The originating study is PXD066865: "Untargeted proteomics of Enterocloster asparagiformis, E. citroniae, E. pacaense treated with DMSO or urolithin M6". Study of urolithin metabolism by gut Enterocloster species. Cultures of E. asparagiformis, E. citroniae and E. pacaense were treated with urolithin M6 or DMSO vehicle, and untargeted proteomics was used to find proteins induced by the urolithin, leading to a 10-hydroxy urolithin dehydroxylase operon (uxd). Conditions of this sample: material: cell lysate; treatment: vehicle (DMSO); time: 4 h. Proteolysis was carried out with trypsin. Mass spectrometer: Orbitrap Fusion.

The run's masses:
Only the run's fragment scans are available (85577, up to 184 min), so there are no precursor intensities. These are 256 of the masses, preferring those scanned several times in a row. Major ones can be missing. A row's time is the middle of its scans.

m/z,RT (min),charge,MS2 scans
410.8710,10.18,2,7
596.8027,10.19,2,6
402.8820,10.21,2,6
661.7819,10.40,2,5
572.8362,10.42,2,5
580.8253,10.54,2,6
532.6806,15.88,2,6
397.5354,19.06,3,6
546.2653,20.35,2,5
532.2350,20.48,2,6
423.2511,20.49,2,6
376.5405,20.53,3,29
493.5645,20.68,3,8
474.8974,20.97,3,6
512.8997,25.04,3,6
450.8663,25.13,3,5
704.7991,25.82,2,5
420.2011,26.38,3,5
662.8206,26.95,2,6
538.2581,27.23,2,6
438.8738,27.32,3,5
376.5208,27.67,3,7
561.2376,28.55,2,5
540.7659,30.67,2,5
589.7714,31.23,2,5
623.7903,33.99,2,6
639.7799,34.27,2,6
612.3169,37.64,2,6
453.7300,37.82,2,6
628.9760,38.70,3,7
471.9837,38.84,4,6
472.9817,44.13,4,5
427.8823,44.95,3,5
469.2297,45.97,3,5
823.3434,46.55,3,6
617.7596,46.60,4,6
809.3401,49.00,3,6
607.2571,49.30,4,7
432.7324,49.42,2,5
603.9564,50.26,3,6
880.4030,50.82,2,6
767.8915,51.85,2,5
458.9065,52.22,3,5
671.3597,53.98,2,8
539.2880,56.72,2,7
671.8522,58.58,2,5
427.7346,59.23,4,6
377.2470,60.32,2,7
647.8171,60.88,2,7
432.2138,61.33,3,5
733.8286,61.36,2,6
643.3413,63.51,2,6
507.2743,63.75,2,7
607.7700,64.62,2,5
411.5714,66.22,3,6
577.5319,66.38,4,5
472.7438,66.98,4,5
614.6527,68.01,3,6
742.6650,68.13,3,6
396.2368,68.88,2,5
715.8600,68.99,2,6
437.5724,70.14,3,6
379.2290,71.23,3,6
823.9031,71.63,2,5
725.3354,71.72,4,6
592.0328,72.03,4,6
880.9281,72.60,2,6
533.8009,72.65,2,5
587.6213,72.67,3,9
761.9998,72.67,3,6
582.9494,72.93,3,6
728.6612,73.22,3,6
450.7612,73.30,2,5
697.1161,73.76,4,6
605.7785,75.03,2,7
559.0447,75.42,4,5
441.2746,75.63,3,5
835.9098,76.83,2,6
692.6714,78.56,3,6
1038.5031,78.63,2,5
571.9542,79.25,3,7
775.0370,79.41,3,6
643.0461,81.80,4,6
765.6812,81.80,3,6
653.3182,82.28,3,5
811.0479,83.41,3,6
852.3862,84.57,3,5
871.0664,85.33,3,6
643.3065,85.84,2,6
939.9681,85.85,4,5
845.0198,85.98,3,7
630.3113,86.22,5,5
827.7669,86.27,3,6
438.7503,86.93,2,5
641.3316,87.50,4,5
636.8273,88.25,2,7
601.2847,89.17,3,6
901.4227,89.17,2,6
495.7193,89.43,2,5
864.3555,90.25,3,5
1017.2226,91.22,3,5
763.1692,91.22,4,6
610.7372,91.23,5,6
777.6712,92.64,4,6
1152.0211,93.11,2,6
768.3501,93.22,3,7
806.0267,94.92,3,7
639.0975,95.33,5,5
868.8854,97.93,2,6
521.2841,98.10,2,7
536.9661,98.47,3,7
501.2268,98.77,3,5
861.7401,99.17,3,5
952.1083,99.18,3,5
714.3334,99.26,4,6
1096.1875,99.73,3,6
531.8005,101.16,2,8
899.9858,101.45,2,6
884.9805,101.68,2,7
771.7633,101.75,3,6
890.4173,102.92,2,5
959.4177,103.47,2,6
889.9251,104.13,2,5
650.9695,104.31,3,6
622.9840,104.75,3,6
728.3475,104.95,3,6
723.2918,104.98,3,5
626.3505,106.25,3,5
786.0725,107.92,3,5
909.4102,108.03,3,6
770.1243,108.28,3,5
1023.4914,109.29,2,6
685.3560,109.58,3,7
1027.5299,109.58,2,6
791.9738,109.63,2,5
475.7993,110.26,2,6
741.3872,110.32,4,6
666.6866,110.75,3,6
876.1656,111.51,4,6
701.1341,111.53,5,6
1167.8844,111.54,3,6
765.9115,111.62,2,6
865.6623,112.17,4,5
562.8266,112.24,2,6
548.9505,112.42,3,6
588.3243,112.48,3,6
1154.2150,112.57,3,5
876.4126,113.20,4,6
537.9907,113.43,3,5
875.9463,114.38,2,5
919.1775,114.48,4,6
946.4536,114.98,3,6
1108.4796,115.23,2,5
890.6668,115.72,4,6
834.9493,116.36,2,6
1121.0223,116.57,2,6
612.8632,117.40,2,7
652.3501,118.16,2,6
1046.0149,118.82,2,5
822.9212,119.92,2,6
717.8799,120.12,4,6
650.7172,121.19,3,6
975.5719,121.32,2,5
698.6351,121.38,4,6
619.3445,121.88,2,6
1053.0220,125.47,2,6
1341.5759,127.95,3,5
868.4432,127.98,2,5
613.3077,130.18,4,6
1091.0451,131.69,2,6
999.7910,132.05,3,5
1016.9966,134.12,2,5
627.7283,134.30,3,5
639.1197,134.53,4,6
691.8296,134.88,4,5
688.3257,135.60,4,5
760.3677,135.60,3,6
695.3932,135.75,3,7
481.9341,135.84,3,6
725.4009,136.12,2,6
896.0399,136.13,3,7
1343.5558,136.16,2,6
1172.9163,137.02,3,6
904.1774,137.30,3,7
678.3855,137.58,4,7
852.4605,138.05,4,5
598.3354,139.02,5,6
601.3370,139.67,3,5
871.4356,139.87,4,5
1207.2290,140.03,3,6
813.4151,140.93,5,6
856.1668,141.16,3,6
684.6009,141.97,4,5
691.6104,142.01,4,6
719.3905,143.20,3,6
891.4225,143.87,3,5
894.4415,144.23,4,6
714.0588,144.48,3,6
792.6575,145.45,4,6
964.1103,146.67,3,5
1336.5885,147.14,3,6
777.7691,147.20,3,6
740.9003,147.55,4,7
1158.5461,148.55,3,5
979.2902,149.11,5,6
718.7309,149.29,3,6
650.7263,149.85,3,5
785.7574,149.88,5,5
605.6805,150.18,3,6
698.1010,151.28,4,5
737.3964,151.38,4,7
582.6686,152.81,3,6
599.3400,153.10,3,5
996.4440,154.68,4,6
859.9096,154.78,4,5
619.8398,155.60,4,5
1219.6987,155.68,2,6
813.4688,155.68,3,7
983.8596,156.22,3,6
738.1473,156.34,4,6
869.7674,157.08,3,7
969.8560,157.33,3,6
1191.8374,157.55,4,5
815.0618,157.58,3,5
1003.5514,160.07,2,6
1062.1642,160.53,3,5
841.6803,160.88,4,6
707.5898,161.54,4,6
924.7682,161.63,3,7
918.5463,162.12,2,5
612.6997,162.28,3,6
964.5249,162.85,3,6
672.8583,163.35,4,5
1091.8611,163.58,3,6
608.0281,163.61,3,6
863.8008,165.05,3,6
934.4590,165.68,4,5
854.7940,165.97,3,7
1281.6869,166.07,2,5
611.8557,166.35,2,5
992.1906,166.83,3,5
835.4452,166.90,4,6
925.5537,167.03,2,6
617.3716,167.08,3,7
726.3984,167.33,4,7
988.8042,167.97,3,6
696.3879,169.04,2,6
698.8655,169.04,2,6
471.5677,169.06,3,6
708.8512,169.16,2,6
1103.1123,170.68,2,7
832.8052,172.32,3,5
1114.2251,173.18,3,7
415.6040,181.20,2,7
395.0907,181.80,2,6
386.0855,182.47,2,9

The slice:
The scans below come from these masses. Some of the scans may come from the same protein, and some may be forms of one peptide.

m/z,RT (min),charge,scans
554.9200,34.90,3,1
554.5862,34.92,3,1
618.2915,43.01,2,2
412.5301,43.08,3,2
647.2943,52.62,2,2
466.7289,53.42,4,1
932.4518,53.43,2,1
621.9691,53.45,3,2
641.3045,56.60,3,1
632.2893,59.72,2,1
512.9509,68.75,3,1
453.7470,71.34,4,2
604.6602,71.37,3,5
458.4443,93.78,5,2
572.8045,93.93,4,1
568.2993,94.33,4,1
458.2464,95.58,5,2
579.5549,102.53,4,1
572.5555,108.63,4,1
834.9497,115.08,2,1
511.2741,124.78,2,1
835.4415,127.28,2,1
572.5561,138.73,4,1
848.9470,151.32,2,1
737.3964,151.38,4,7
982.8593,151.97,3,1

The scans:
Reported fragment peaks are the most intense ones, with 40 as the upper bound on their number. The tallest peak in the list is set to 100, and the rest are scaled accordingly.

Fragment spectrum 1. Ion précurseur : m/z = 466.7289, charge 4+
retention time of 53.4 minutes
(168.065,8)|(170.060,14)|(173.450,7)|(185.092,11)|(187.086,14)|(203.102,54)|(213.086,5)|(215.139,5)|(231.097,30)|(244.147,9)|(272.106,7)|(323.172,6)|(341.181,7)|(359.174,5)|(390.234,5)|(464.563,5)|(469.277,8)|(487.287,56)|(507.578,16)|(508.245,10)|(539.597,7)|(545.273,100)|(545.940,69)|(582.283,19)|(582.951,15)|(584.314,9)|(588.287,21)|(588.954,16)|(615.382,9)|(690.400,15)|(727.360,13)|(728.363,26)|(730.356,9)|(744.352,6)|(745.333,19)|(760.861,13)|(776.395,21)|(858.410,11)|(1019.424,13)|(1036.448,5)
Sequence: TEIERGQC[+58.0055]LC[+58.0055]KPGSVK, 90%
Ions assigned:
203.102 a_2
213.086 b_2-H2O
231.097 b_2
244.147 y_5++
341.181 internal PGSV
390.234 y_4
464.563 y_12+++
469.277 y_5-H2O
487.287 y_5
507.578 y_13+++
545.273 y_14+++
588.287 y_15+++
615.382 y_6
760.861 y_13++
776.395 y_7

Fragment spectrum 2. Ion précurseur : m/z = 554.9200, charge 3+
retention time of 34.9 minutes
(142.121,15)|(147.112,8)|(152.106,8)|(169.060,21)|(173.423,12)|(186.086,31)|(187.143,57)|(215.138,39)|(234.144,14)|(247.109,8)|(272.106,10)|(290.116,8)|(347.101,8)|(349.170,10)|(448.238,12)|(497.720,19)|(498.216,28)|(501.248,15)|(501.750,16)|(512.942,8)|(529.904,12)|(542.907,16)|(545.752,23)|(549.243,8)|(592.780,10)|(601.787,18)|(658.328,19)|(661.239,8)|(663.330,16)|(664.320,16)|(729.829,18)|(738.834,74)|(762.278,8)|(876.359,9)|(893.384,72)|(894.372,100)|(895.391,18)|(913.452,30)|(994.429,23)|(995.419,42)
Sequence: GQC[+58.0055]LC[+58.0055]KPGSVKC[+58.0055]HK with an M+1 precursor, 75%
Ions assigned:
147.112 y_1
169.060 b_2-NH3
186.086 b_2
347.101 b_3
592.780 y_10-H2O++
601.787 y_10++
658.328 y_11++
729.829 y_12-H2O++
738.834 y_12++
913.452 y_8

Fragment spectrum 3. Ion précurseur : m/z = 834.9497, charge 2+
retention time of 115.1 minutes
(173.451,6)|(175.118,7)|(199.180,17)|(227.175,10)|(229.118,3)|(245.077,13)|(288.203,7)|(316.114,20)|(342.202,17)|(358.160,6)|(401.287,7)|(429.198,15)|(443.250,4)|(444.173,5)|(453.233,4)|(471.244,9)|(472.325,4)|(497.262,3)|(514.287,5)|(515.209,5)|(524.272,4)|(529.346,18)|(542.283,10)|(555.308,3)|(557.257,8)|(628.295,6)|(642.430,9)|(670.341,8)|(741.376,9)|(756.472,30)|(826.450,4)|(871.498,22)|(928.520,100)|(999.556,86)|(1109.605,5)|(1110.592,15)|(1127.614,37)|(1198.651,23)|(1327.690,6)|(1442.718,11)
Sequence: LLDEAQAGDNIGALLR, 99%
Ions assigned:
175.118 y_1
199.180 a_2
227.175 b_2
229.118 internal LD
245.077 internal DE
288.203 y_2
316.114 internal DEA
342.202 b_3
358.160 internal LDE
401.287 y_3
429.198 internal LDEA
443.250 a_4
444.173 internal DEAQ
453.233 b_4-H2O
471.244 b_4
472.325 y_4
514.287 a_5
524.272 b_5-H2O
529.346 y_5
542.283 b_5
555.308 y_11-H2O++
642.430 y_6
670.341 b_6
741.376 b_7
756.472 y_7
871.498 y_8
928.520 y_9
999.556 y_10
1109.605 y_11-H2O
1110.592 y_11-NH3
1127.614 y_11
1198.651 y_12
1327.690 y_13
1442.718 y_14

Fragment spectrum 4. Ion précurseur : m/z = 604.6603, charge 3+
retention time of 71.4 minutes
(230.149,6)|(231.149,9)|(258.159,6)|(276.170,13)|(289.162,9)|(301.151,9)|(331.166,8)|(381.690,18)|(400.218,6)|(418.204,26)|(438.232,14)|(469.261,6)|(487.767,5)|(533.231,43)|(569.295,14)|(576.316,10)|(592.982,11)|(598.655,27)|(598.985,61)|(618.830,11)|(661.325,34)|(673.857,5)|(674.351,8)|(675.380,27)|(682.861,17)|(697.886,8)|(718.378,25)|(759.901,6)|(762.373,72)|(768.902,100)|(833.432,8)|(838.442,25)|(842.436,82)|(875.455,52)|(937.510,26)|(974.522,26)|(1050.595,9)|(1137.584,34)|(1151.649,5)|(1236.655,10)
Sequence: KFTAQVYVLTKDEGGR, 99%
Ions assigned:
230.149 internal TK
258.159 b_2-H2O
276.170 b_2
289.162 y_3
301.151 internal TAQ
331.166 y_6++
381.690 y_7++
400.218 internal TAQV
418.204 y_4
438.232 y_8++
469.261 b_8++
487.767 y_9++
533.231 y_5
569.295 y_10++
576.316 b_5
598.655 p-H2O+++
598.985 p-NH3+++
618.830 y_11++
661.325 y_6
673.857 y_12-H2O++
674.351 y_12-NH3++
675.380 b_6
682.861 y_12++
697.886 b_12++
718.378 y_13++
759.901 y_14-H2O++
762.373 y_7
768.902 y_14++
833.432 y_15-H2O++
838.442 b_7
842.436 y_15++
875.455 y_8
937.510 b_8
974.522 y_9
1050.595 b_9
1137.584 y_10
1151.649 b_10
1236.655 y_11

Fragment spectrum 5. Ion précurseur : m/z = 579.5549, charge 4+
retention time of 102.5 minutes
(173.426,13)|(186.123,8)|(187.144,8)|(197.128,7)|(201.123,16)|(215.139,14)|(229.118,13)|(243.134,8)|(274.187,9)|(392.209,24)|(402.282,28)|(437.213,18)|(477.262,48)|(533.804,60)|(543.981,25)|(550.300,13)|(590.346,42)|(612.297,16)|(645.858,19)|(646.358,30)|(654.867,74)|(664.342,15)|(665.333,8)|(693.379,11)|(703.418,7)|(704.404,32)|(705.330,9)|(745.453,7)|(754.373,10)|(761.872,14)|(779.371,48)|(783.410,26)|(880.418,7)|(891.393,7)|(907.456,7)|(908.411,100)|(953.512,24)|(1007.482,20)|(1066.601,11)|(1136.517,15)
Sequence: [+27.9949]-GTLHLNDEVEIIGIHEDVRK, 65%; else GT[+27.9949]LHLNDEVEIIGIHEDVRK, 15%
Too few site-determining ions to place the modification firmly.
Ions assigned, assuming the first:
187.144 internal TL-CO
197.128 internal TL-H2O
201.123 internal EV-CO
215.139 internal TL
229.118 internal EV
243.134 internal EI
392.209 y_6++
402.282 y_3
437.213 b_4
477.262 y_8++
533.804 y_9++
550.300 b_5
590.346 y_10++
645.858 y_11-H2O++
646.358 y_5
654.867 y_11++
664.342 b_6
704.404 y_12++
779.371 b_7
783.410 y_6
880.418 a_8
908.411 b_8
953.512 y_8
1007.482 b_9
1066.601 y_9
1136.517 b_10

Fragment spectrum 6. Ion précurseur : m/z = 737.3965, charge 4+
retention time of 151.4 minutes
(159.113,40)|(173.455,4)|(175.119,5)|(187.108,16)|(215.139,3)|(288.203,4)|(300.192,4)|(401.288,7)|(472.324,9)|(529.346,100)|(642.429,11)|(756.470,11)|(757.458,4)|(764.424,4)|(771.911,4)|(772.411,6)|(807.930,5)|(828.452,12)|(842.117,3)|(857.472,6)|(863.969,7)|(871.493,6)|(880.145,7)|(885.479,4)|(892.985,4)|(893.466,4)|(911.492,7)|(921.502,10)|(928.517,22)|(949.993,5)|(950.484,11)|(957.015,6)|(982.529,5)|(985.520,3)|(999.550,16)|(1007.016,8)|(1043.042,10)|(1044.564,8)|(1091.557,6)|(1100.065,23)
Relative to scan 3, this peptide measures about 1277.67 Da heavier. Shared peaks include scan 3's y_3, y_4, y_5, y_6, y_7, y_8, y_9 and y_10.
Sequence: SVITGIEM[+15.9949]FRKLLDEAQAGDNIGALLR, 90%
Ions assigned:
159.113 a_2
175.119 y_1
187.108 b_2
215.139 internal IT
288.203 y_2
300.192 b_3
401.288 y_3
472.324 y_4
529.346 y_5
642.429 y_6
756.470 y_7
871.493 y_8
911.492 y_9-NH3
928.517 y_9
982.529 y_10-NH3
999.550 y_10

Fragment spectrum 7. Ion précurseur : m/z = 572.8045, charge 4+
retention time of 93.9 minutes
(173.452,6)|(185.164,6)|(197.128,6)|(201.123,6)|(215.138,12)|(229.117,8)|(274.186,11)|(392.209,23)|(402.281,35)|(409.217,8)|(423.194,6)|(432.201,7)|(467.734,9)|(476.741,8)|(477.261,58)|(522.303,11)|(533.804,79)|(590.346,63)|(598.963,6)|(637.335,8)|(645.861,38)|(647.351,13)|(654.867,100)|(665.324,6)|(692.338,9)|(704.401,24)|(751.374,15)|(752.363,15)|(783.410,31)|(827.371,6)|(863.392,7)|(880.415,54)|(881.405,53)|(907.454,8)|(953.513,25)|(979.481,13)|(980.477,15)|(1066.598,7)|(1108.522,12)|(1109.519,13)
Sequence: GTLHLNDEVEIIGIHEDVRK with an M+1 precursor, 65%; else GTLHLN[+0.9840]DEVEIIGIHEDVRK, 20%
A deamidated peptide is hard to tell from a heavier isotope of the unmodified one.
Ions assigned, assuming the first:
197.128 internal TL-H2O
201.123 internal EV-CO
215.138 internal TL
229.117 internal EV
392.209 y_6++
402.281 y_3
409.217 b_4
432.201 b_8-NH3++
477.261 y_8++
522.303 b_5
533.804 y_9++
590.346 y_10++
645.861 y_11-H2O++
654.867 y_11++
704.401 y_12++
751.374 b_7
783.410 y_6
863.392 b_8-NH3
880.415 b_8
953.513 y_8
979.481 b_9
980.477 b_9 isotope
1066.598 y_9
1108.522 b_10
1109.519 b_10 isotope

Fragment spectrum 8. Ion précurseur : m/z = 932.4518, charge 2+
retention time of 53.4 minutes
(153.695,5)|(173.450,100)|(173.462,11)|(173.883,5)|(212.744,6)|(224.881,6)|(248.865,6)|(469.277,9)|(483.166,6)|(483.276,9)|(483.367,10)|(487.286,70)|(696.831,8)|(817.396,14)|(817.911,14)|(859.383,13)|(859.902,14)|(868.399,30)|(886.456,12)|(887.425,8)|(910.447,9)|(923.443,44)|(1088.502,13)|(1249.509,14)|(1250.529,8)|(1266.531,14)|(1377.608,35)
Sequence: TEIERGQC[+58.0055]LC[+58.0055]KPGSVK, 90%
Ions assigned:
469.277 y_5-H2O
487.286 y_5
817.396 y_14++
859.383 b_15++
923.443 p-H2O++
1088.502 b_9
1249.509 b_10
1377.608 b_11

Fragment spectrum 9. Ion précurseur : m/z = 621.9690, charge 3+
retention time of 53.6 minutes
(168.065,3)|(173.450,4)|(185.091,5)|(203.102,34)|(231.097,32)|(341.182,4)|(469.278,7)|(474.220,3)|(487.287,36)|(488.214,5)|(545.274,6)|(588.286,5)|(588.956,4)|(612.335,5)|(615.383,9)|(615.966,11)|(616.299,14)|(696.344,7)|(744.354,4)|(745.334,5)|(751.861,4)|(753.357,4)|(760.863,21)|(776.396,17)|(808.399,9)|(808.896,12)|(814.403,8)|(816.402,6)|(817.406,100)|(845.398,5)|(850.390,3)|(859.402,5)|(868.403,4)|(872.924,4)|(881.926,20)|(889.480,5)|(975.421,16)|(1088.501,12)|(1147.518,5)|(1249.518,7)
Same neutral mass as scan 1, at another charge and at about the same time. The peaks in common include scan 1's b_2, y_5, y_6, y_7, y_13++, y_14+++ and y_15+++.
Sequence: TEIERGQC[+58.0055]LC[+58.0055]KPGSVK, 90%
Ions assigned:
203.102 a_2
231.097 b_2
341.182 internal PGSV
469.278 y_5-H2O
487.287 y_5
488.214 b_8++
545.274 y_14+++
588.286 y_15+++
615.383 y_6
615.966 p-H2O+++
616.299 p-NH3+++
696.344 y_12++
751.861 y_13-H2O++
760.863 y_13++
776.396 y_7
808.399 y_14-H2O++
808.896 y_14-NH3++
814.403 b_7
817.406 y_14++
850.390 b_15-H2O++
859.402 b_15++
872.924 y_15-H2O++
881.926 y_15++
889.480 y_8
975.421 b_8
1088.501 b_9
1249.518 b_10

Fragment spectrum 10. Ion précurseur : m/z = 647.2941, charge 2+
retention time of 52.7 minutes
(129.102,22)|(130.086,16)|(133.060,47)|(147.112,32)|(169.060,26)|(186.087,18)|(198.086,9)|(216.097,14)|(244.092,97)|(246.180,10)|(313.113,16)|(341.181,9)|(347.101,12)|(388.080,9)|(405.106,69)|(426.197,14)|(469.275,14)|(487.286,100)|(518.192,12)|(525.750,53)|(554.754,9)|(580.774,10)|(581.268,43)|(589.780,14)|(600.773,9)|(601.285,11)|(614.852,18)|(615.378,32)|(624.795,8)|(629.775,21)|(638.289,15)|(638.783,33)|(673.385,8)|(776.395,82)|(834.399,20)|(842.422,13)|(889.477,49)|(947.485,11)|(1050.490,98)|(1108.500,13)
Sequence: none found

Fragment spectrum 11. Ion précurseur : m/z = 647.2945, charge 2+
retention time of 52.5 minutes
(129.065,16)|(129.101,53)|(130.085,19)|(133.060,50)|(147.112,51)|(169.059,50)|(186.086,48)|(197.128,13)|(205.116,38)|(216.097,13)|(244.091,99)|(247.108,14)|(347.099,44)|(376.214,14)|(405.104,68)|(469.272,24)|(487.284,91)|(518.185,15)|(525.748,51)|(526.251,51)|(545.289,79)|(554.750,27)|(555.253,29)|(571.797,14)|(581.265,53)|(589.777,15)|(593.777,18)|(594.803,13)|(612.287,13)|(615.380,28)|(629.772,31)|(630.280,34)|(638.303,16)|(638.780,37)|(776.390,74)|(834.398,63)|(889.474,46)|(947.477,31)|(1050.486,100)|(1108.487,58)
Sequence: no peptide assigned

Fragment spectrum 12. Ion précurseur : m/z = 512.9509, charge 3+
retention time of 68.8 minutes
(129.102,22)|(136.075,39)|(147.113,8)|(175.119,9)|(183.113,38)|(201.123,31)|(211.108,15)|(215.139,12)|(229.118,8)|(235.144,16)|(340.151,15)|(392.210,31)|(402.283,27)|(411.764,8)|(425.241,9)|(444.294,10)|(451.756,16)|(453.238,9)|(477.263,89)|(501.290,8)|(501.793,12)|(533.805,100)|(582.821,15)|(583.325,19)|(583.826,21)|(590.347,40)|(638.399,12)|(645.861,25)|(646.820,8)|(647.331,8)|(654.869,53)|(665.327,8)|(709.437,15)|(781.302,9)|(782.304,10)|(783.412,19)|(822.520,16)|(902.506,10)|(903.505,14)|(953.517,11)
Sequence: EVEIIGIHEDVRK, 99%
Ions assigned:
129.102 y_1-H2O
147.113 y_1
201.123 a_2
211.108 b_2-H2O
229.118 b_2
340.151 b_3-H2O
392.210 y_6++
402.283 y_3
453.238 b_4-H2O
477.263 y_8++
533.805 y_9++
590.347 y_10++
645.861 y_11-H2O++
654.869 y_11++
783.412 y_6
953.517 y_8

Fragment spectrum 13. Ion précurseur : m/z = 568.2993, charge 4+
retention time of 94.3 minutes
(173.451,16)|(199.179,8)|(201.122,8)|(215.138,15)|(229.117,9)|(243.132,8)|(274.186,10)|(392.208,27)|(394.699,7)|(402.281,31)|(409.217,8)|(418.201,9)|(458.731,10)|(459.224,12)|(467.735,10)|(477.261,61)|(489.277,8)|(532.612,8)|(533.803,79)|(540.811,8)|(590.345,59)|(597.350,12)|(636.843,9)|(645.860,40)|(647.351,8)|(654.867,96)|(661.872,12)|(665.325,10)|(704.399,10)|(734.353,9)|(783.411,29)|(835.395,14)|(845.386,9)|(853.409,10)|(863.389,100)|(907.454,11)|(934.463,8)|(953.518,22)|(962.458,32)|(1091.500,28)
Sequence: GTLHLN[-17.0265]DEVEIIGIHEDVRK, 35%
Ions assigned:
201.122 internal EV-CO
215.138 internal TL
229.117 internal EV
243.132 internal EI
392.208 y_6++
402.281 y_3
409.217 b_4
477.261 y_8++
533.803 y_9++
590.345 y_10++
645.860 y_11-H2O++
654.867 y_11++
704.399 y_12++
734.353 b_7
783.411 y_6
835.395 a_8
863.389 b_8
934.463 a_9
953.518 y_8
962.458 b_9
1091.500 b_10

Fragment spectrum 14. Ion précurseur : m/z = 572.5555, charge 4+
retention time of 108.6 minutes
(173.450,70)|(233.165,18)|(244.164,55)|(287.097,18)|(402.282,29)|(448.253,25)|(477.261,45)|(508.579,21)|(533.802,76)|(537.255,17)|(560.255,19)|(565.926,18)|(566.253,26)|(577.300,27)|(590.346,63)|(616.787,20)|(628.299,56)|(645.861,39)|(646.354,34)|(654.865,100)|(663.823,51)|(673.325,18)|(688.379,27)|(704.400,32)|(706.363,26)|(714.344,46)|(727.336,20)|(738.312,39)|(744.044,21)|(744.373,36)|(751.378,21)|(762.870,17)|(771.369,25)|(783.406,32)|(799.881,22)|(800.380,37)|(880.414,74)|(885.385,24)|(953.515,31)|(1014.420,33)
Relative to scan 12, this peptide measures about 750.36 Da heavier. The peaks in common include scan 12's y_3, y_6, y_8, y_8++, y_9++, y_10++ and y_11++.
Sequence: GTLHLNDEVEIIGIHEDVRK, 90%
Ions assigned:
244.164 a_3
402.282 y_3
477.261 y_8++
533.802 y_9++
590.346 y_10++
645.861 y_11-H2O++
646.354 y_5
654.865 y_11++
704.400 y_12++
751.378 b_7
783.406 y_6
880.414 b_8
953.515 y_8

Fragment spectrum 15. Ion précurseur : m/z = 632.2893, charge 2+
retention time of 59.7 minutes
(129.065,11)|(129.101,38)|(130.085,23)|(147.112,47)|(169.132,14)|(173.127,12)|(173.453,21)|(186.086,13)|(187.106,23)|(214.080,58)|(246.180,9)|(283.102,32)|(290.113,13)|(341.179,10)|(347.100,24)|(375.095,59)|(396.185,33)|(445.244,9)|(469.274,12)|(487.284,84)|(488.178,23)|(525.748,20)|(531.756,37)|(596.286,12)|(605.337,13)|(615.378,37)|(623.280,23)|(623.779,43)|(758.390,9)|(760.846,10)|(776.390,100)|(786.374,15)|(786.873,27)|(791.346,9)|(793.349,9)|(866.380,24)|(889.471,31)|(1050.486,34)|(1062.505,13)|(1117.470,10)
Sequence: [+27.9949]-GQC[+58.0055]LC[+58.0055]KPGSVK, 40%
Ions assigned:
129.101 y_1-H2O
130.085 y_1-NH3
147.112 y_1
186.086 a_2
187.106 internal SV
214.080 b_2
246.180 y_2
290.113 internal C[+58.0055]K
341.179 internal PGSV
347.100 a_3
375.095 b_3
445.244 y_8++
469.274 y_5-H2O
487.284 y_5
488.178 b_4
525.748 y_9++
615.378 y_6
623.280 p-H2O++
776.390 y_7
889.471 y_8
1050.486 y_9

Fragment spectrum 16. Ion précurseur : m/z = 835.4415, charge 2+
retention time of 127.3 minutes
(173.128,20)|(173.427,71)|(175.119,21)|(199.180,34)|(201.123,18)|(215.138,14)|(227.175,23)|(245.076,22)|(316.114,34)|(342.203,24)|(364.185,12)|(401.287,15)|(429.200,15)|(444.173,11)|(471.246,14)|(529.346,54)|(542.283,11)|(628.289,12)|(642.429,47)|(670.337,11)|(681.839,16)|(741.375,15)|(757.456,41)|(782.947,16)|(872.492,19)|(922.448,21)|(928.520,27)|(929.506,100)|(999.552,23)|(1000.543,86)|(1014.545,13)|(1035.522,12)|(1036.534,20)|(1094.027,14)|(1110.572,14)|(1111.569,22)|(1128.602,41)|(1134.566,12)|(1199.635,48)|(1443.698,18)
Compared with scan 3, the neutral mass is about 0.98 Da heavier. Recurring here: scan 3's b_4, b_5, b_6, b_7, y_1, y_3, y_5 and y_6. Shifted by that mass: that scan's y_7 to 757.456, y_8 to 872.492, y_9 to 929.506, y_10 to 1000.543, y_11 to 1128.602.
Sequence: LLDEAQAGDN[+0.9840]IGALLR, 99%
Ions assigned:
175.119 y_1
199.180 a_2
227.175 b_2
245.076 internal DE
316.114 internal DEA
342.203 b_3
401.287 y_3
429.200 internal LDEA
444.173 internal DEAQ
471.246 b_4
529.346 y_5
542.283 b_5
642.429 y_6
670.337 b_6
741.375 b_7
757.456 y_7
872.492 y_8
929.506 y_9
1000.543 y_10
1111.569 y_11-NH3
1128.602 y_11
1199.635 y_12
1443.698 y_14

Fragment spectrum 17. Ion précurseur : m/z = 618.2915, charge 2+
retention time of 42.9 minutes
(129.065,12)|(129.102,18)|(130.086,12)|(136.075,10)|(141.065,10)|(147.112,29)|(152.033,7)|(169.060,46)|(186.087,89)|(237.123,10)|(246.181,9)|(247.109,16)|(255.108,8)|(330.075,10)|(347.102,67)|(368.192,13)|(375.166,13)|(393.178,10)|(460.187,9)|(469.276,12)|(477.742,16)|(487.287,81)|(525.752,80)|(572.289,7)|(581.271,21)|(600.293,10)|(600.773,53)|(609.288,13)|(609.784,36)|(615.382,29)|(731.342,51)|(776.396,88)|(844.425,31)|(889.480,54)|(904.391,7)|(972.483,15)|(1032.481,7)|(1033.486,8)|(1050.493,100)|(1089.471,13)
Against scan 9, the neutral mass is about 628.32 Da lighter. Recurring here: that scan's y_5, y_6, y_7 and y_8. Moved by the same mass: that scan's b_7 to 186.087 (b_2 here), b_8 to 347.102 (b_3 here), b_9 to 460.187 (b_4 here).
Sequence: GQC[+58.0055]LC[+58.0055]KPGSVK, 90%
Ions assigned:
129.102 y_1-H2O
130.086 y_1-NH3
147.112 y_1
169.060 b_2-NH3
186.087 b_2
246.181 y_2
330.075 b_3-NH3
347.102 b_3
460.187 b_4
469.276 y_5-H2O
487.287 y_5
525.752 y_9++
581.271 y_10-NH3++
609.288 p-H2O++
615.382 y_6
776.396 y_7
889.480 y_8
1032.481 y_9-H2O
1033.486 y_9-H2O isotope
1050.493 y_9
1089.471 b_10

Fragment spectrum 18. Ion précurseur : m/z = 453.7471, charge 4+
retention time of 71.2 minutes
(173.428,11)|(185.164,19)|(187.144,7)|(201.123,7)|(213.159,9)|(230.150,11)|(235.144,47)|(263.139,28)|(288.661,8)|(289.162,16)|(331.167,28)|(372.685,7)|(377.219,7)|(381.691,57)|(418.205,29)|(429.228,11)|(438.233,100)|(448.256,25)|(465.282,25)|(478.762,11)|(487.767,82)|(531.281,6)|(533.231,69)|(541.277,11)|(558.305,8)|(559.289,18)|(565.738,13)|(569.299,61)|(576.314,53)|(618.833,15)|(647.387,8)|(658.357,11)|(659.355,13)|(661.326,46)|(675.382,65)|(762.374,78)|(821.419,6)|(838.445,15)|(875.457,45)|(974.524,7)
The same neutral mass as scan 4, in a different charge state and at about the same time. The peaks in common include that scan's y_7, y_7++, y_8, y_8++, y_9, y_9++, y_10++ and y_11++.
Sequence: KFTAQVYVLTKDEGGR, 99%
Ions assigned:
185.164 internal VL-CO
213.159 internal VL
230.150 internal TK
235.144 internal VY-CO
263.139 internal VY
288.661 b_5++
289.162 y_3
331.167 y_6++
372.685 y_7-H2O++
377.219 b_3
381.691 y_7++
418.205 y_4
429.228 y_8-H2O++
438.233 y_8++
448.256 b_4
478.762 y_9-H2O++
487.767 y_9++
533.231 y_5
558.305 b_5-H2O
559.289 b_5-NH3
569.299 y_10++
576.314 b_5
618.833 y_11++
647.387 a_6
658.357 b_6-NH3
661.326 y_6
675.382 b_6
762.374 y_7
821.419 b_7-NH3
838.445 b_7
875.457 y_8
974.524 y_9

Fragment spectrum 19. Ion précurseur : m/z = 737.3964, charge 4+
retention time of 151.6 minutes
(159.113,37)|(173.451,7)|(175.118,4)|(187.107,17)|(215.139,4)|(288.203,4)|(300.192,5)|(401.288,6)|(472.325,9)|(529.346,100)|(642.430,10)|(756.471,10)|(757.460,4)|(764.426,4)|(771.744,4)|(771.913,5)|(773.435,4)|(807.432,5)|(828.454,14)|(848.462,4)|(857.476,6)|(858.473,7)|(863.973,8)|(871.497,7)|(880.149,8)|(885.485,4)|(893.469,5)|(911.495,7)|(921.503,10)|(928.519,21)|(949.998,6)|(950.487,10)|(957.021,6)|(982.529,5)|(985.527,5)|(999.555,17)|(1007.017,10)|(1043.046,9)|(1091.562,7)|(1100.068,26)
Same precursor as scan 6 and at about the same time. Shared peaks include that scan's y_3, y_4, y_5, y_6, y_7, y_8, y_9 and y_10.
Sequence: SVITGIEM[+15.9949]FRKLLDEAQAGDNIGALLR, 90%
Ions assigned:
159.113 a_2
175.118 y_1
187.107 b_2
215.139 internal IT
288.203 y_2
300.192 b_3
401.288 y_3
472.325 y_4
529.346 y_5
642.430 y_6
756.471 y_7
871.497 y_8
911.495 y_9-NH3
928.519 y_9
982.529 y_10-NH3
999.555 y_10

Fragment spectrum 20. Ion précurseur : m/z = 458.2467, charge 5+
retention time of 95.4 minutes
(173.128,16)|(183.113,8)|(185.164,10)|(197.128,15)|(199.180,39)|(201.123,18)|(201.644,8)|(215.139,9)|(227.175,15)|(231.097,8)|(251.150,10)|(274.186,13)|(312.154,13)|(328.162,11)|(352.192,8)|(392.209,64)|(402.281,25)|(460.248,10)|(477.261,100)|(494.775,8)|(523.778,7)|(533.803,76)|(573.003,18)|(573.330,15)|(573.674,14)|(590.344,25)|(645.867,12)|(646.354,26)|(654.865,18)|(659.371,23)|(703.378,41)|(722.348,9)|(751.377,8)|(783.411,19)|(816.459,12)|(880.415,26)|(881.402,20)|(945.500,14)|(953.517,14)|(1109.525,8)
The same neutral mass as scan 14, at another charge, but 13 min earlier. The peaks in common include that scan's y_3, y_5, y_6, y_8, y_8++, y_9++, y_10++ and y_11++.
Sequence: GTLHLNDEVEIIGIHEDVRK, 90%
Ions assigned:
197.128 internal TL-H2O
199.180 internal II-CO
201.644 y_3++
215.139 internal TL
227.175 internal II
251.150 internal LH
392.209 y_6++
402.281 y_3
477.261 y_8++
533.803 y_9++
590.344 y_10++
645.867 y_11-H2O++
646.354 y_5
654.865 y_11++
751.377 b_7
783.411 y_6
880.415 b_8
953.517 y_8

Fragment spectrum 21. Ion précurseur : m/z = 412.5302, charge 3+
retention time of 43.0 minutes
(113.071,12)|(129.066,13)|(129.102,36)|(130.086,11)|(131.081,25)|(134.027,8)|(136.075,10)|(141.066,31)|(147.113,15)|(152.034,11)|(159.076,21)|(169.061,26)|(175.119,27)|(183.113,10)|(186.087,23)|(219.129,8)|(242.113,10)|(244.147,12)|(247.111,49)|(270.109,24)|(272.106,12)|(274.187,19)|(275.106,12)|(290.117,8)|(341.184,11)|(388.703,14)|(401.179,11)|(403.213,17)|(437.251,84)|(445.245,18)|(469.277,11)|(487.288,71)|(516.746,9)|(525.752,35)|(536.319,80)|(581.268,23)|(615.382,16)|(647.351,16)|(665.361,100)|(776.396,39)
The same neutral mass as scan 17, at another charge and at about the same time. The peaks in common include scan 17's b_2, y_1, y_5, y_6, y_7 and y_9++.
Sequence: GQC[+58.0055]LC[+58.0055]KPGSVK, 90%
Ions assigned:
129.102 y_1-H2O
130.086 y_1-NH3
147.113 y_1
169.061 b_2-NH3
186.087 b_2
242.113 internal PGS
244.147 y_5++
341.184 internal PGSV
388.703 y_7++
445.245 y_8++
469.277 y_5-H2O
487.288 y_5
516.746 y_9-H2O++
525.752 y_9++
581.268 y_10-NH3++
615.382 y_6
776.396 y_7

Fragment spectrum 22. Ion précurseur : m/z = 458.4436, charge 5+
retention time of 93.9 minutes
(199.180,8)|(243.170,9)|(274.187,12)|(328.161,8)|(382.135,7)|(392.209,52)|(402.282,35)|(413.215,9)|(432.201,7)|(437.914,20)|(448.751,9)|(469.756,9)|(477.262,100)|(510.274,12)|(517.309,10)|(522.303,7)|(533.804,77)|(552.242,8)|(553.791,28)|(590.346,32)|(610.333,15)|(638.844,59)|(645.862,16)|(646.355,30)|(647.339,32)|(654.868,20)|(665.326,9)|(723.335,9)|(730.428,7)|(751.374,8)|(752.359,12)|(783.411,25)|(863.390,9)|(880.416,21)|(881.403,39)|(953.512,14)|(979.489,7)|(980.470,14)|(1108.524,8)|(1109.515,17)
Compared with scan 20, this peptide measures about 0.98 Da heavier. The peaks in common include that scan's y_5, y_6, y_6++, y_8, y_8++, y_9++, y_10++ and y_11++. Shifted by that mass: that scan's b_7 to 752.359, b_8 to 881.403.
Sequence: GTLHLN[+0.9840]DEVEIIGIHEDVRK, 90%
Ions assigned:
382.135 internal HED
392.209 y_6++
402.282 y_3
432.201 b_8-H2O++
448.751 y_7++
477.262 y_8++
517.309 y_4
522.303 b_5
533.804 y_9++
590.346 y_10++
645.862 y_11-H2O++
646.355 y_5
654.868 y_11++
752.359 b_7
783.411 y_6
863.390 b_8-H2O
881.403 b_8
953.512 y_8
980.470 b_9
1109.515 b_10

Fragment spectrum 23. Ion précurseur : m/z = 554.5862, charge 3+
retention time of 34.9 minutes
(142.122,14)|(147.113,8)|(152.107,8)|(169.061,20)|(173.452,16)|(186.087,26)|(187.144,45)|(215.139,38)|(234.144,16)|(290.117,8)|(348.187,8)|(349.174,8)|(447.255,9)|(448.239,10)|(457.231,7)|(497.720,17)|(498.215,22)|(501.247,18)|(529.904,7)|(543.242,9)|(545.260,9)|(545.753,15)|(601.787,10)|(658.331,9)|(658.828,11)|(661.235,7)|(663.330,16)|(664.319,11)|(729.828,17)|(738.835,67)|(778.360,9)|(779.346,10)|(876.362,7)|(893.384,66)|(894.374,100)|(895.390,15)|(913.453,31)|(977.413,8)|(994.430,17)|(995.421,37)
Relative to scan 21, the neutral mass is about 426.17 Da heavier. Shared peaks include scan 21's b_2 and y_1. Shifted by that mass, divided by the ion's charge: scan 21's y_5 to 913.453 (y_8 here), y_5++ to 457.231 (y_8++ here), y_7++ to 601.787 (y_10++ here), y_8++ to 658.331 (y_11++ here), y_9++ to 738.835 (y_12++ here).
Sequence: GQC[+58.0055]LC[+58.0055]KPGSVKC[+58.0055]HK, 90%
Ions assigned:
147.113 y_1
169.061 b_2-NH3
186.087 b_2
457.231 y_8++
601.787 y_10++
658.331 y_11++
658.828 y_11++ isotope
729.828 y_12-H2O++
738.835 y_12++
913.453 y_8

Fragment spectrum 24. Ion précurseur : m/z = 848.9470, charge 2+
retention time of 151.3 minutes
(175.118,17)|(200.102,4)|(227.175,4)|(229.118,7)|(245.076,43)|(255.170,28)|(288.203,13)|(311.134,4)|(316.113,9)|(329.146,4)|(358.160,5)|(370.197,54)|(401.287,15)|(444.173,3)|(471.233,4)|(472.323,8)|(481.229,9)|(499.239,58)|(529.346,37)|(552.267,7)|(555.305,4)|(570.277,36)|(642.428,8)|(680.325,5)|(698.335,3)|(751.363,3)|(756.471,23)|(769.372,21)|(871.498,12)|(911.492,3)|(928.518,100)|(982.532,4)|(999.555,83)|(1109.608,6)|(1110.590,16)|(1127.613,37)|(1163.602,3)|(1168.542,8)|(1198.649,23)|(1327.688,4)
Relative to scan 3, this peptide measures about 27.99 Da heavier. The peaks in common include scan 3's y_6, y_7, y_8, y_9, y_10, y_11, y_12 and y_13. Moved by the same mass: that scan's b_2 to 255.170, b_3 to 370.197, b_4 to 499.239, b_5 to 570.277, b_6 to 698.335.
Sequence: [+27.9949]-LLDEAQAGDNIGALLR, 85%
Ions assigned:
175.118 y_1
200.102 internal AQ
227.175 a_2
229.118 internal LD
245.076 internal DE
255.170 b_2
288.203 y_2
311.134 internal EAQ-H2O
316.113 internal DEA
329.146 internal EAQ
358.160 internal LDE
370.197 b_3
401.287 y_3
444.173 internal DEAQ
472.323 y_4
481.229 b_4-H2O
499.239 b_4
529.346 y_5
552.267 b_5-H2O
555.305 y_11-H2O++
570.277 b_5
642.428 y_6
680.325 b_6-H2O
698.335 b_6
751.363 b_7-H2O
756.471 y_7
769.372 b_7
871.498 y_8
911.492 y_9-NH3
928.518 y_9
982.532 y_10-NH3
999.555 y_10
1109.608 y_11-H2O
1110.590 y_11-NH3
1127.613 y_11
1168.542 b_11
1198.649 y_12
1327.688 y_13

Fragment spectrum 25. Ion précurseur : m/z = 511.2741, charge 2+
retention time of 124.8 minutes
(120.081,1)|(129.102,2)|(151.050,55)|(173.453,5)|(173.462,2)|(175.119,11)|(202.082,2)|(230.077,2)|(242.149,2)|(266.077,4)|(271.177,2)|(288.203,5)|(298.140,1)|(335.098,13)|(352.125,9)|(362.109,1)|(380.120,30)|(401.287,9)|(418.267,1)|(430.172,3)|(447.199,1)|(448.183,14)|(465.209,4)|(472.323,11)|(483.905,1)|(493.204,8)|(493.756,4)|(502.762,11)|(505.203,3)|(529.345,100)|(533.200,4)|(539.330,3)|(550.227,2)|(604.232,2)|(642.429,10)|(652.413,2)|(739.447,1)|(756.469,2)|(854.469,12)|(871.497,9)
Sequence: unidentified

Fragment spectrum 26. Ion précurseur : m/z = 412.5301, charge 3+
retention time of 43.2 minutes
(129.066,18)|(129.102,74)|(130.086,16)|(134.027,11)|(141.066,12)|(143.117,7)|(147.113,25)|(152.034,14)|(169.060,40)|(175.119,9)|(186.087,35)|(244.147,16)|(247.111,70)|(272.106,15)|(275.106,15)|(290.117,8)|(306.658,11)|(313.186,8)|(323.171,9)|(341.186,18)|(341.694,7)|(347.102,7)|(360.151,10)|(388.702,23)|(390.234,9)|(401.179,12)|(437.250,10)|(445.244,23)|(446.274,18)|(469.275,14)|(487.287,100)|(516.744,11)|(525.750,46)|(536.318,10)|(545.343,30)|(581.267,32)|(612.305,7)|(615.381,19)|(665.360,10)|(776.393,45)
The same neutral mass as scan 17, in a different charge state and at about the same time. Recurring here: scan 17's b_2, b_3, y_1, y_5, y_6, y_7 and y_9++.
Sequence: GQC[+58.0055]LC[+58.0055]KPGSVK, 90%
Ions assigned:
129.102 y_1-H2O
130.086 y_1-NH3
147.113 y_1
169.060 b_2-NH3
186.087 b_2
244.147 y_5++
247.111 internal C[+58.0055]L-CO
275.106 internal C[+58.0055]L
290.117 internal C[+58.0055]K
347.102 b_3
388.702 y_7++
390.234 y_4
445.244 y_8++
469.275 y_5-H2O
487.287 y_5
516.744 y_9-H2O++
525.750 y_9++
581.267 y_10-NH3++
615.381 y_6
776.393 y_7

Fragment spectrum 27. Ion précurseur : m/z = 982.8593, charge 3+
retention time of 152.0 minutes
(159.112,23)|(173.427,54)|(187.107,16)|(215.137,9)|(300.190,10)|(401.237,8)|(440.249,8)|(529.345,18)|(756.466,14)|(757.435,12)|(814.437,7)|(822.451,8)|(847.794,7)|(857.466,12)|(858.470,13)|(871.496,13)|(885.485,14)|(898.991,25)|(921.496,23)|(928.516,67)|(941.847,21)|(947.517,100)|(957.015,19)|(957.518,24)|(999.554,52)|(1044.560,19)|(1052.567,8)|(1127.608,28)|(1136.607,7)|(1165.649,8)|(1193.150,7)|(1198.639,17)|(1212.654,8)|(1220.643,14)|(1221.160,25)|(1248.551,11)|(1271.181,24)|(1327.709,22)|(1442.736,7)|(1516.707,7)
Same neutral mass as scan 19, at another charge and at about the same time. The peaks in common include that scan's b_2, b_3, y_5, y_7, y_8, y_9 and y_10.
Sequence: SVITGIEM[+15.9949]FRKLLDEAQAGDNIGALLR, 99%
Ions assigned:
159.112 a_2
187.107 b_2
215.137 internal IT
300.190 b_3
401.237 b_4
440.249 b_5-H2O
529.345 y_5
756.466 y_7
871.496 y_8
898.991 y_17++
928.516 y_9
999.554 y_10
1127.608 y_11
1198.639 y_12

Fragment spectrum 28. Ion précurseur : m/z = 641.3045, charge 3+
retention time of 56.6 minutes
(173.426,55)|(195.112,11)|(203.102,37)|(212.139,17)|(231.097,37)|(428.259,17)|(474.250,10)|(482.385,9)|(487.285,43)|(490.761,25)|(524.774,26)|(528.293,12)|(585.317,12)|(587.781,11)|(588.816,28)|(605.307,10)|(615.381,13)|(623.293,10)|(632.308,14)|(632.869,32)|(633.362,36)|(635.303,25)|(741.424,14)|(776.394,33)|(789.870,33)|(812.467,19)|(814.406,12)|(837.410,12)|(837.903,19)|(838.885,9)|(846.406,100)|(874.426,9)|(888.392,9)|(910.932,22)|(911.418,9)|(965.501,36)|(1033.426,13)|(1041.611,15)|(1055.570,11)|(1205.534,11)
Sequence: no reliable match

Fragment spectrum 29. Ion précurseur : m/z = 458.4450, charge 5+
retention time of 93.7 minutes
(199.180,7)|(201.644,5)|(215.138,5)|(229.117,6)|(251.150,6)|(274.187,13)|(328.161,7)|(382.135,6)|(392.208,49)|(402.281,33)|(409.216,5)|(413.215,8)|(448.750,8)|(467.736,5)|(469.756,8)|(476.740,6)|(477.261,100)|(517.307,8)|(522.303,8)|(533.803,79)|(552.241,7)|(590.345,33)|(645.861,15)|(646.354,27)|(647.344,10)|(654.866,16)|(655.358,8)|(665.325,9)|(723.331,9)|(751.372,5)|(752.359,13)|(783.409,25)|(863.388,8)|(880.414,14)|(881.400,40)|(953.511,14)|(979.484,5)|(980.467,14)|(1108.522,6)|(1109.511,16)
The same precursor as scan 22 and at about the same time. Recurring here: scan 22's y_6, y_6++, y_7++, y_8, y_8++, y_9++, y_10++ and y_11++.
Sequence: GTLHLN[+0.9840]DEVEIIGIHEDVRK, 70%; else GTLHLNDEVEIIGIHEDVRK with an M+1 precursor, 20%
A deamidated peptide is hard to tell from a heavier isotope of the unmodified one.
Ions assigned, assuming the first:
201.644 y_3++
215.138 internal TL
229.117 internal LN[+0.9840]
251.150 internal LH
382.135 internal HED
392.208 y_6++
402.281 y_3
409.216 b_4
448.750 y_7++
477.261 y_8++
517.307 y_4
522.303 b_5
533.803 y_9++
590.345 y_10++
645.861 y_11-H2O++
646.354 y_5
654.866 y_11++
752.359 b_7
783.409 y_6
863.388 b_8-H2O
881.400 b_8
953.511 y_8
980.467 b_9
1109.511 b_10

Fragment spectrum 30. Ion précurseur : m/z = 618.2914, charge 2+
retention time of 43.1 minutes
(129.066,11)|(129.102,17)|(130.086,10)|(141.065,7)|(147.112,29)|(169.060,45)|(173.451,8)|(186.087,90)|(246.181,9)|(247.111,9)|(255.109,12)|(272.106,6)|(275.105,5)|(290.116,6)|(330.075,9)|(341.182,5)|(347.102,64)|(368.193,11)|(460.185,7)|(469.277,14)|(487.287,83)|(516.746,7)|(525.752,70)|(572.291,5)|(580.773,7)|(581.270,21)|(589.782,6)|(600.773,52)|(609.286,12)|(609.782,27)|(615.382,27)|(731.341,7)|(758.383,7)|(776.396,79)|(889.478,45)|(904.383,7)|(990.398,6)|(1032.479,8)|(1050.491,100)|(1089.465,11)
Same precursor as scan 17 and at about the same time. Recurring here: that scan's y_1, y_2, y_5, y_6, y_7, y_8, y_9 and y_9++.
Sequence: GQC[+58.0055]LC[+58.0055]KPGSVK, 90%
Ions assigned:
129.102 y_1-H2O
130.086 y_1-NH3
147.112 y_1
169.060 b_2-NH3
186.087 b_2
246.181 y_2
247.111 internal C[+58.0055]L-CO
275.105 internal C[+58.0055]L
290.116 internal C[+58.0055]K
330.075 b_3-NH3
341.182 internal PGSV
347.102 b_3
460.185 b_4
469.277 y_5-H2O
487.287 y_5
516.746 y_9-H2O++
525.752 y_9++
580.773 y_10-H2O++
581.270 y_10-NH3++
589.782 y_10++
609.286 p-H2O++
609.782 p-NH3++
615.382 y_6
758.383 y_7-H2O
776.396 y_7
889.478 y_8
990.398 b_9
1032.479 y_9-H2O
1050.491 y_9
1089.465 b_10

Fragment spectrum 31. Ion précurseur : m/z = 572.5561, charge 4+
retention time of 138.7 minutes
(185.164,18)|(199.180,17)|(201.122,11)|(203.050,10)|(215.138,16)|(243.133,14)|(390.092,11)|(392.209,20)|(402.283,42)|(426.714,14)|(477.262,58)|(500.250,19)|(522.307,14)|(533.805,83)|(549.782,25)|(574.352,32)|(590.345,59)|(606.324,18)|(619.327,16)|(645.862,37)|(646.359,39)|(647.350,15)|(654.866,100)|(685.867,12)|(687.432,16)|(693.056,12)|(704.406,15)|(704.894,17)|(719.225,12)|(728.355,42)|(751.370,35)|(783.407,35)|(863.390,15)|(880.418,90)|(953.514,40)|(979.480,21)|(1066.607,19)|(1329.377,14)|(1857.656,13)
The same neutral mass as scan 20, in a different charge state, but 43 min later. The peaks in common include that scan's y_5, y_6, y_6++, y_8, y_8++, y_9++, y_10++ and y_11++.
Sequence: GTLHLNDEVEIIGIHEDVRK, 99%
Ions assigned:
215.138 internal TL
243.133 internal EI
392.209 y_6++
402.283 y_3
477.262 y_8++
500.250 internal EDVR
522.307 b_5
533.805 y_9++
590.345 y_10++
619.327 b_6-NH3
645.862 y_11-H2O++
646.359 y_5
654.866 y_11++
704.406 y_12++
751.370 b_7
783.407 y_6
863.390 b_8-NH3
880.418 b_8
953.514 y_8
979.480 b_9
1066.607 y_9

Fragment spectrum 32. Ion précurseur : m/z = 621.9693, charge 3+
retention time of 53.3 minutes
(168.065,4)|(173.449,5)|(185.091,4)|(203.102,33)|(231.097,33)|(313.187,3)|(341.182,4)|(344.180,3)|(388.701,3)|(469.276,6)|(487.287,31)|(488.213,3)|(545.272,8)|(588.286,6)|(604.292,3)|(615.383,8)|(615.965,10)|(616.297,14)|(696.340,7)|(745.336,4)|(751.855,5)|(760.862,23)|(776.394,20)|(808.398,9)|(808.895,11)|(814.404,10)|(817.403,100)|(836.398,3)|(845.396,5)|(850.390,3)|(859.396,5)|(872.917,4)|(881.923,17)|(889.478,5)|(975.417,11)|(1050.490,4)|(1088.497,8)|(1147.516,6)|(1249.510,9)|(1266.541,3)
The same neutral mass as scan 1, at another charge and at about the same time. Shared peaks include scan 1's b_2, y_5, y_6, y_7, y_13++, y_14+++ and y_15+++.
Sequence: TEIERGQC[+58.0055]LC[+58.0055]KPGSVK, 90%
Ions assigned:
203.102 a_2
231.097 b_2
341.182 internal PGSV
344.180 b_3
388.701 y_7++
469.276 y_5-H2O
487.287 y_5
488.213 b_8++
545.272 y_14+++
588.286 y_15+++
615.383 y_6
615.965 p-H2O+++
616.297 p-NH3+++
696.340 y_12++
751.855 y_13-H2O++
760.862 y_13++
776.394 y_7
808.398 y_14-H2O++
808.895 y_14-NH3++
814.404 b_7
817.403 y_14++
850.390 b_15-H2O++
859.396 b_15++
872.917 y_15-H2O++
881.923 y_15++
889.478 y_8
975.417 b_8
1050.490 y_9
1088.497 b_9
1249.510 b_10

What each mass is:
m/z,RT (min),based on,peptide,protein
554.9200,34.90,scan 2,GQC[+58.0055]LC[+58.0055]KPGSVKC[+58.0055]HK with an M+1 precursor (uncertain),"tuf, if the peptide is right"
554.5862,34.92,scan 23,GQC[+58.0055]LC[+58.0055]KPGSVKC[+58.0055]HK,tuf
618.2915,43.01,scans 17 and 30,GQC[+58.0055]LC[+58.0055]KPGSVK,tuf
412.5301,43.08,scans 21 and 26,GQC[+58.0055]LC[+58.0055]KPGSVK,tuf
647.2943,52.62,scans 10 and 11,no label,-
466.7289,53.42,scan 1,TEIERGQC[+58.0055]LC[+58.0055]KPGSVK,tuf
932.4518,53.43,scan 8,TEIERGQC[+58.0055]LC[+58.0055]KPGSVK,tuf
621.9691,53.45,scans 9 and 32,TEIERGQC[+58.0055]LC[+58.0055]KPGSVK,tuf
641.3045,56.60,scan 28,no label,-
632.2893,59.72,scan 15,[+27.9949]-GQC[+58.0055]LC[+58.0055]KPGSVK (only a guess),"tuf, if the peptide is right"
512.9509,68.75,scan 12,EVEIIGIHEDVRK,tuf
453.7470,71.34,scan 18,KFTAQVYVLTKDEGGR,tuf
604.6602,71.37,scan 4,KFTAQVYVLTKDEGGR,tuf
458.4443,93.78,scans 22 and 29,GTLHLN[+0.9840]DEVEIIGIHEDVRK,tuf
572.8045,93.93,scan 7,GTLHLNDEVEIIGIHEDVRK with an M+1 precursor (uncertain),tuf
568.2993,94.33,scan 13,GTLHLN[-17.0265]DEVEIIGIHEDVRK (only a guess),"tuf, if the peptide is right"
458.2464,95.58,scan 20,GTLHLNDEVEIIGIHEDVRK,tuf
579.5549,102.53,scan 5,[+27.9949]-GTLHLNDEVEIIGIHEDVRK (uncertain),"tuf, if the peptide is right"
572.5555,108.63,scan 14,GTLHLNDEVEIIGIHEDVRK,tuf
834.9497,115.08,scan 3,LLDEAQAGDNIGALLR,tuf
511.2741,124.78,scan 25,no label,-
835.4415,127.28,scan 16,LLDEAQAGDN[+0.9840]IGALLR,tuf
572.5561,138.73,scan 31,GTLHLNDEVEIIGIHEDVRK,tuf
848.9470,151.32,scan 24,[+27.9949]-LLDEAQAGDNIGALLR,tuf
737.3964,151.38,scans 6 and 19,SVITGIEM[+15.9949]FRKLLDEAQAGDNIGALLR,tuf
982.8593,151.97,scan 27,SVITGIEM[+15.9949]FRKLLDEAQAGDNIGALLR,tuf

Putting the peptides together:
- Scans 1, 3, 4, 6, 7, 8, 9, 12, 14, 16, 17, 18, 19, 20, 21, 22, 23, 24, 26, 27, 29, 30, 31 and 32: 8 peptides of Elongation factor Tu (tuf, A0A3E2VS70, Enterocloster citroniae). These scans cover residues 237-283 and 288-322 of its 397 residues. Scans 2, 5, 13 and 15 may belong here too.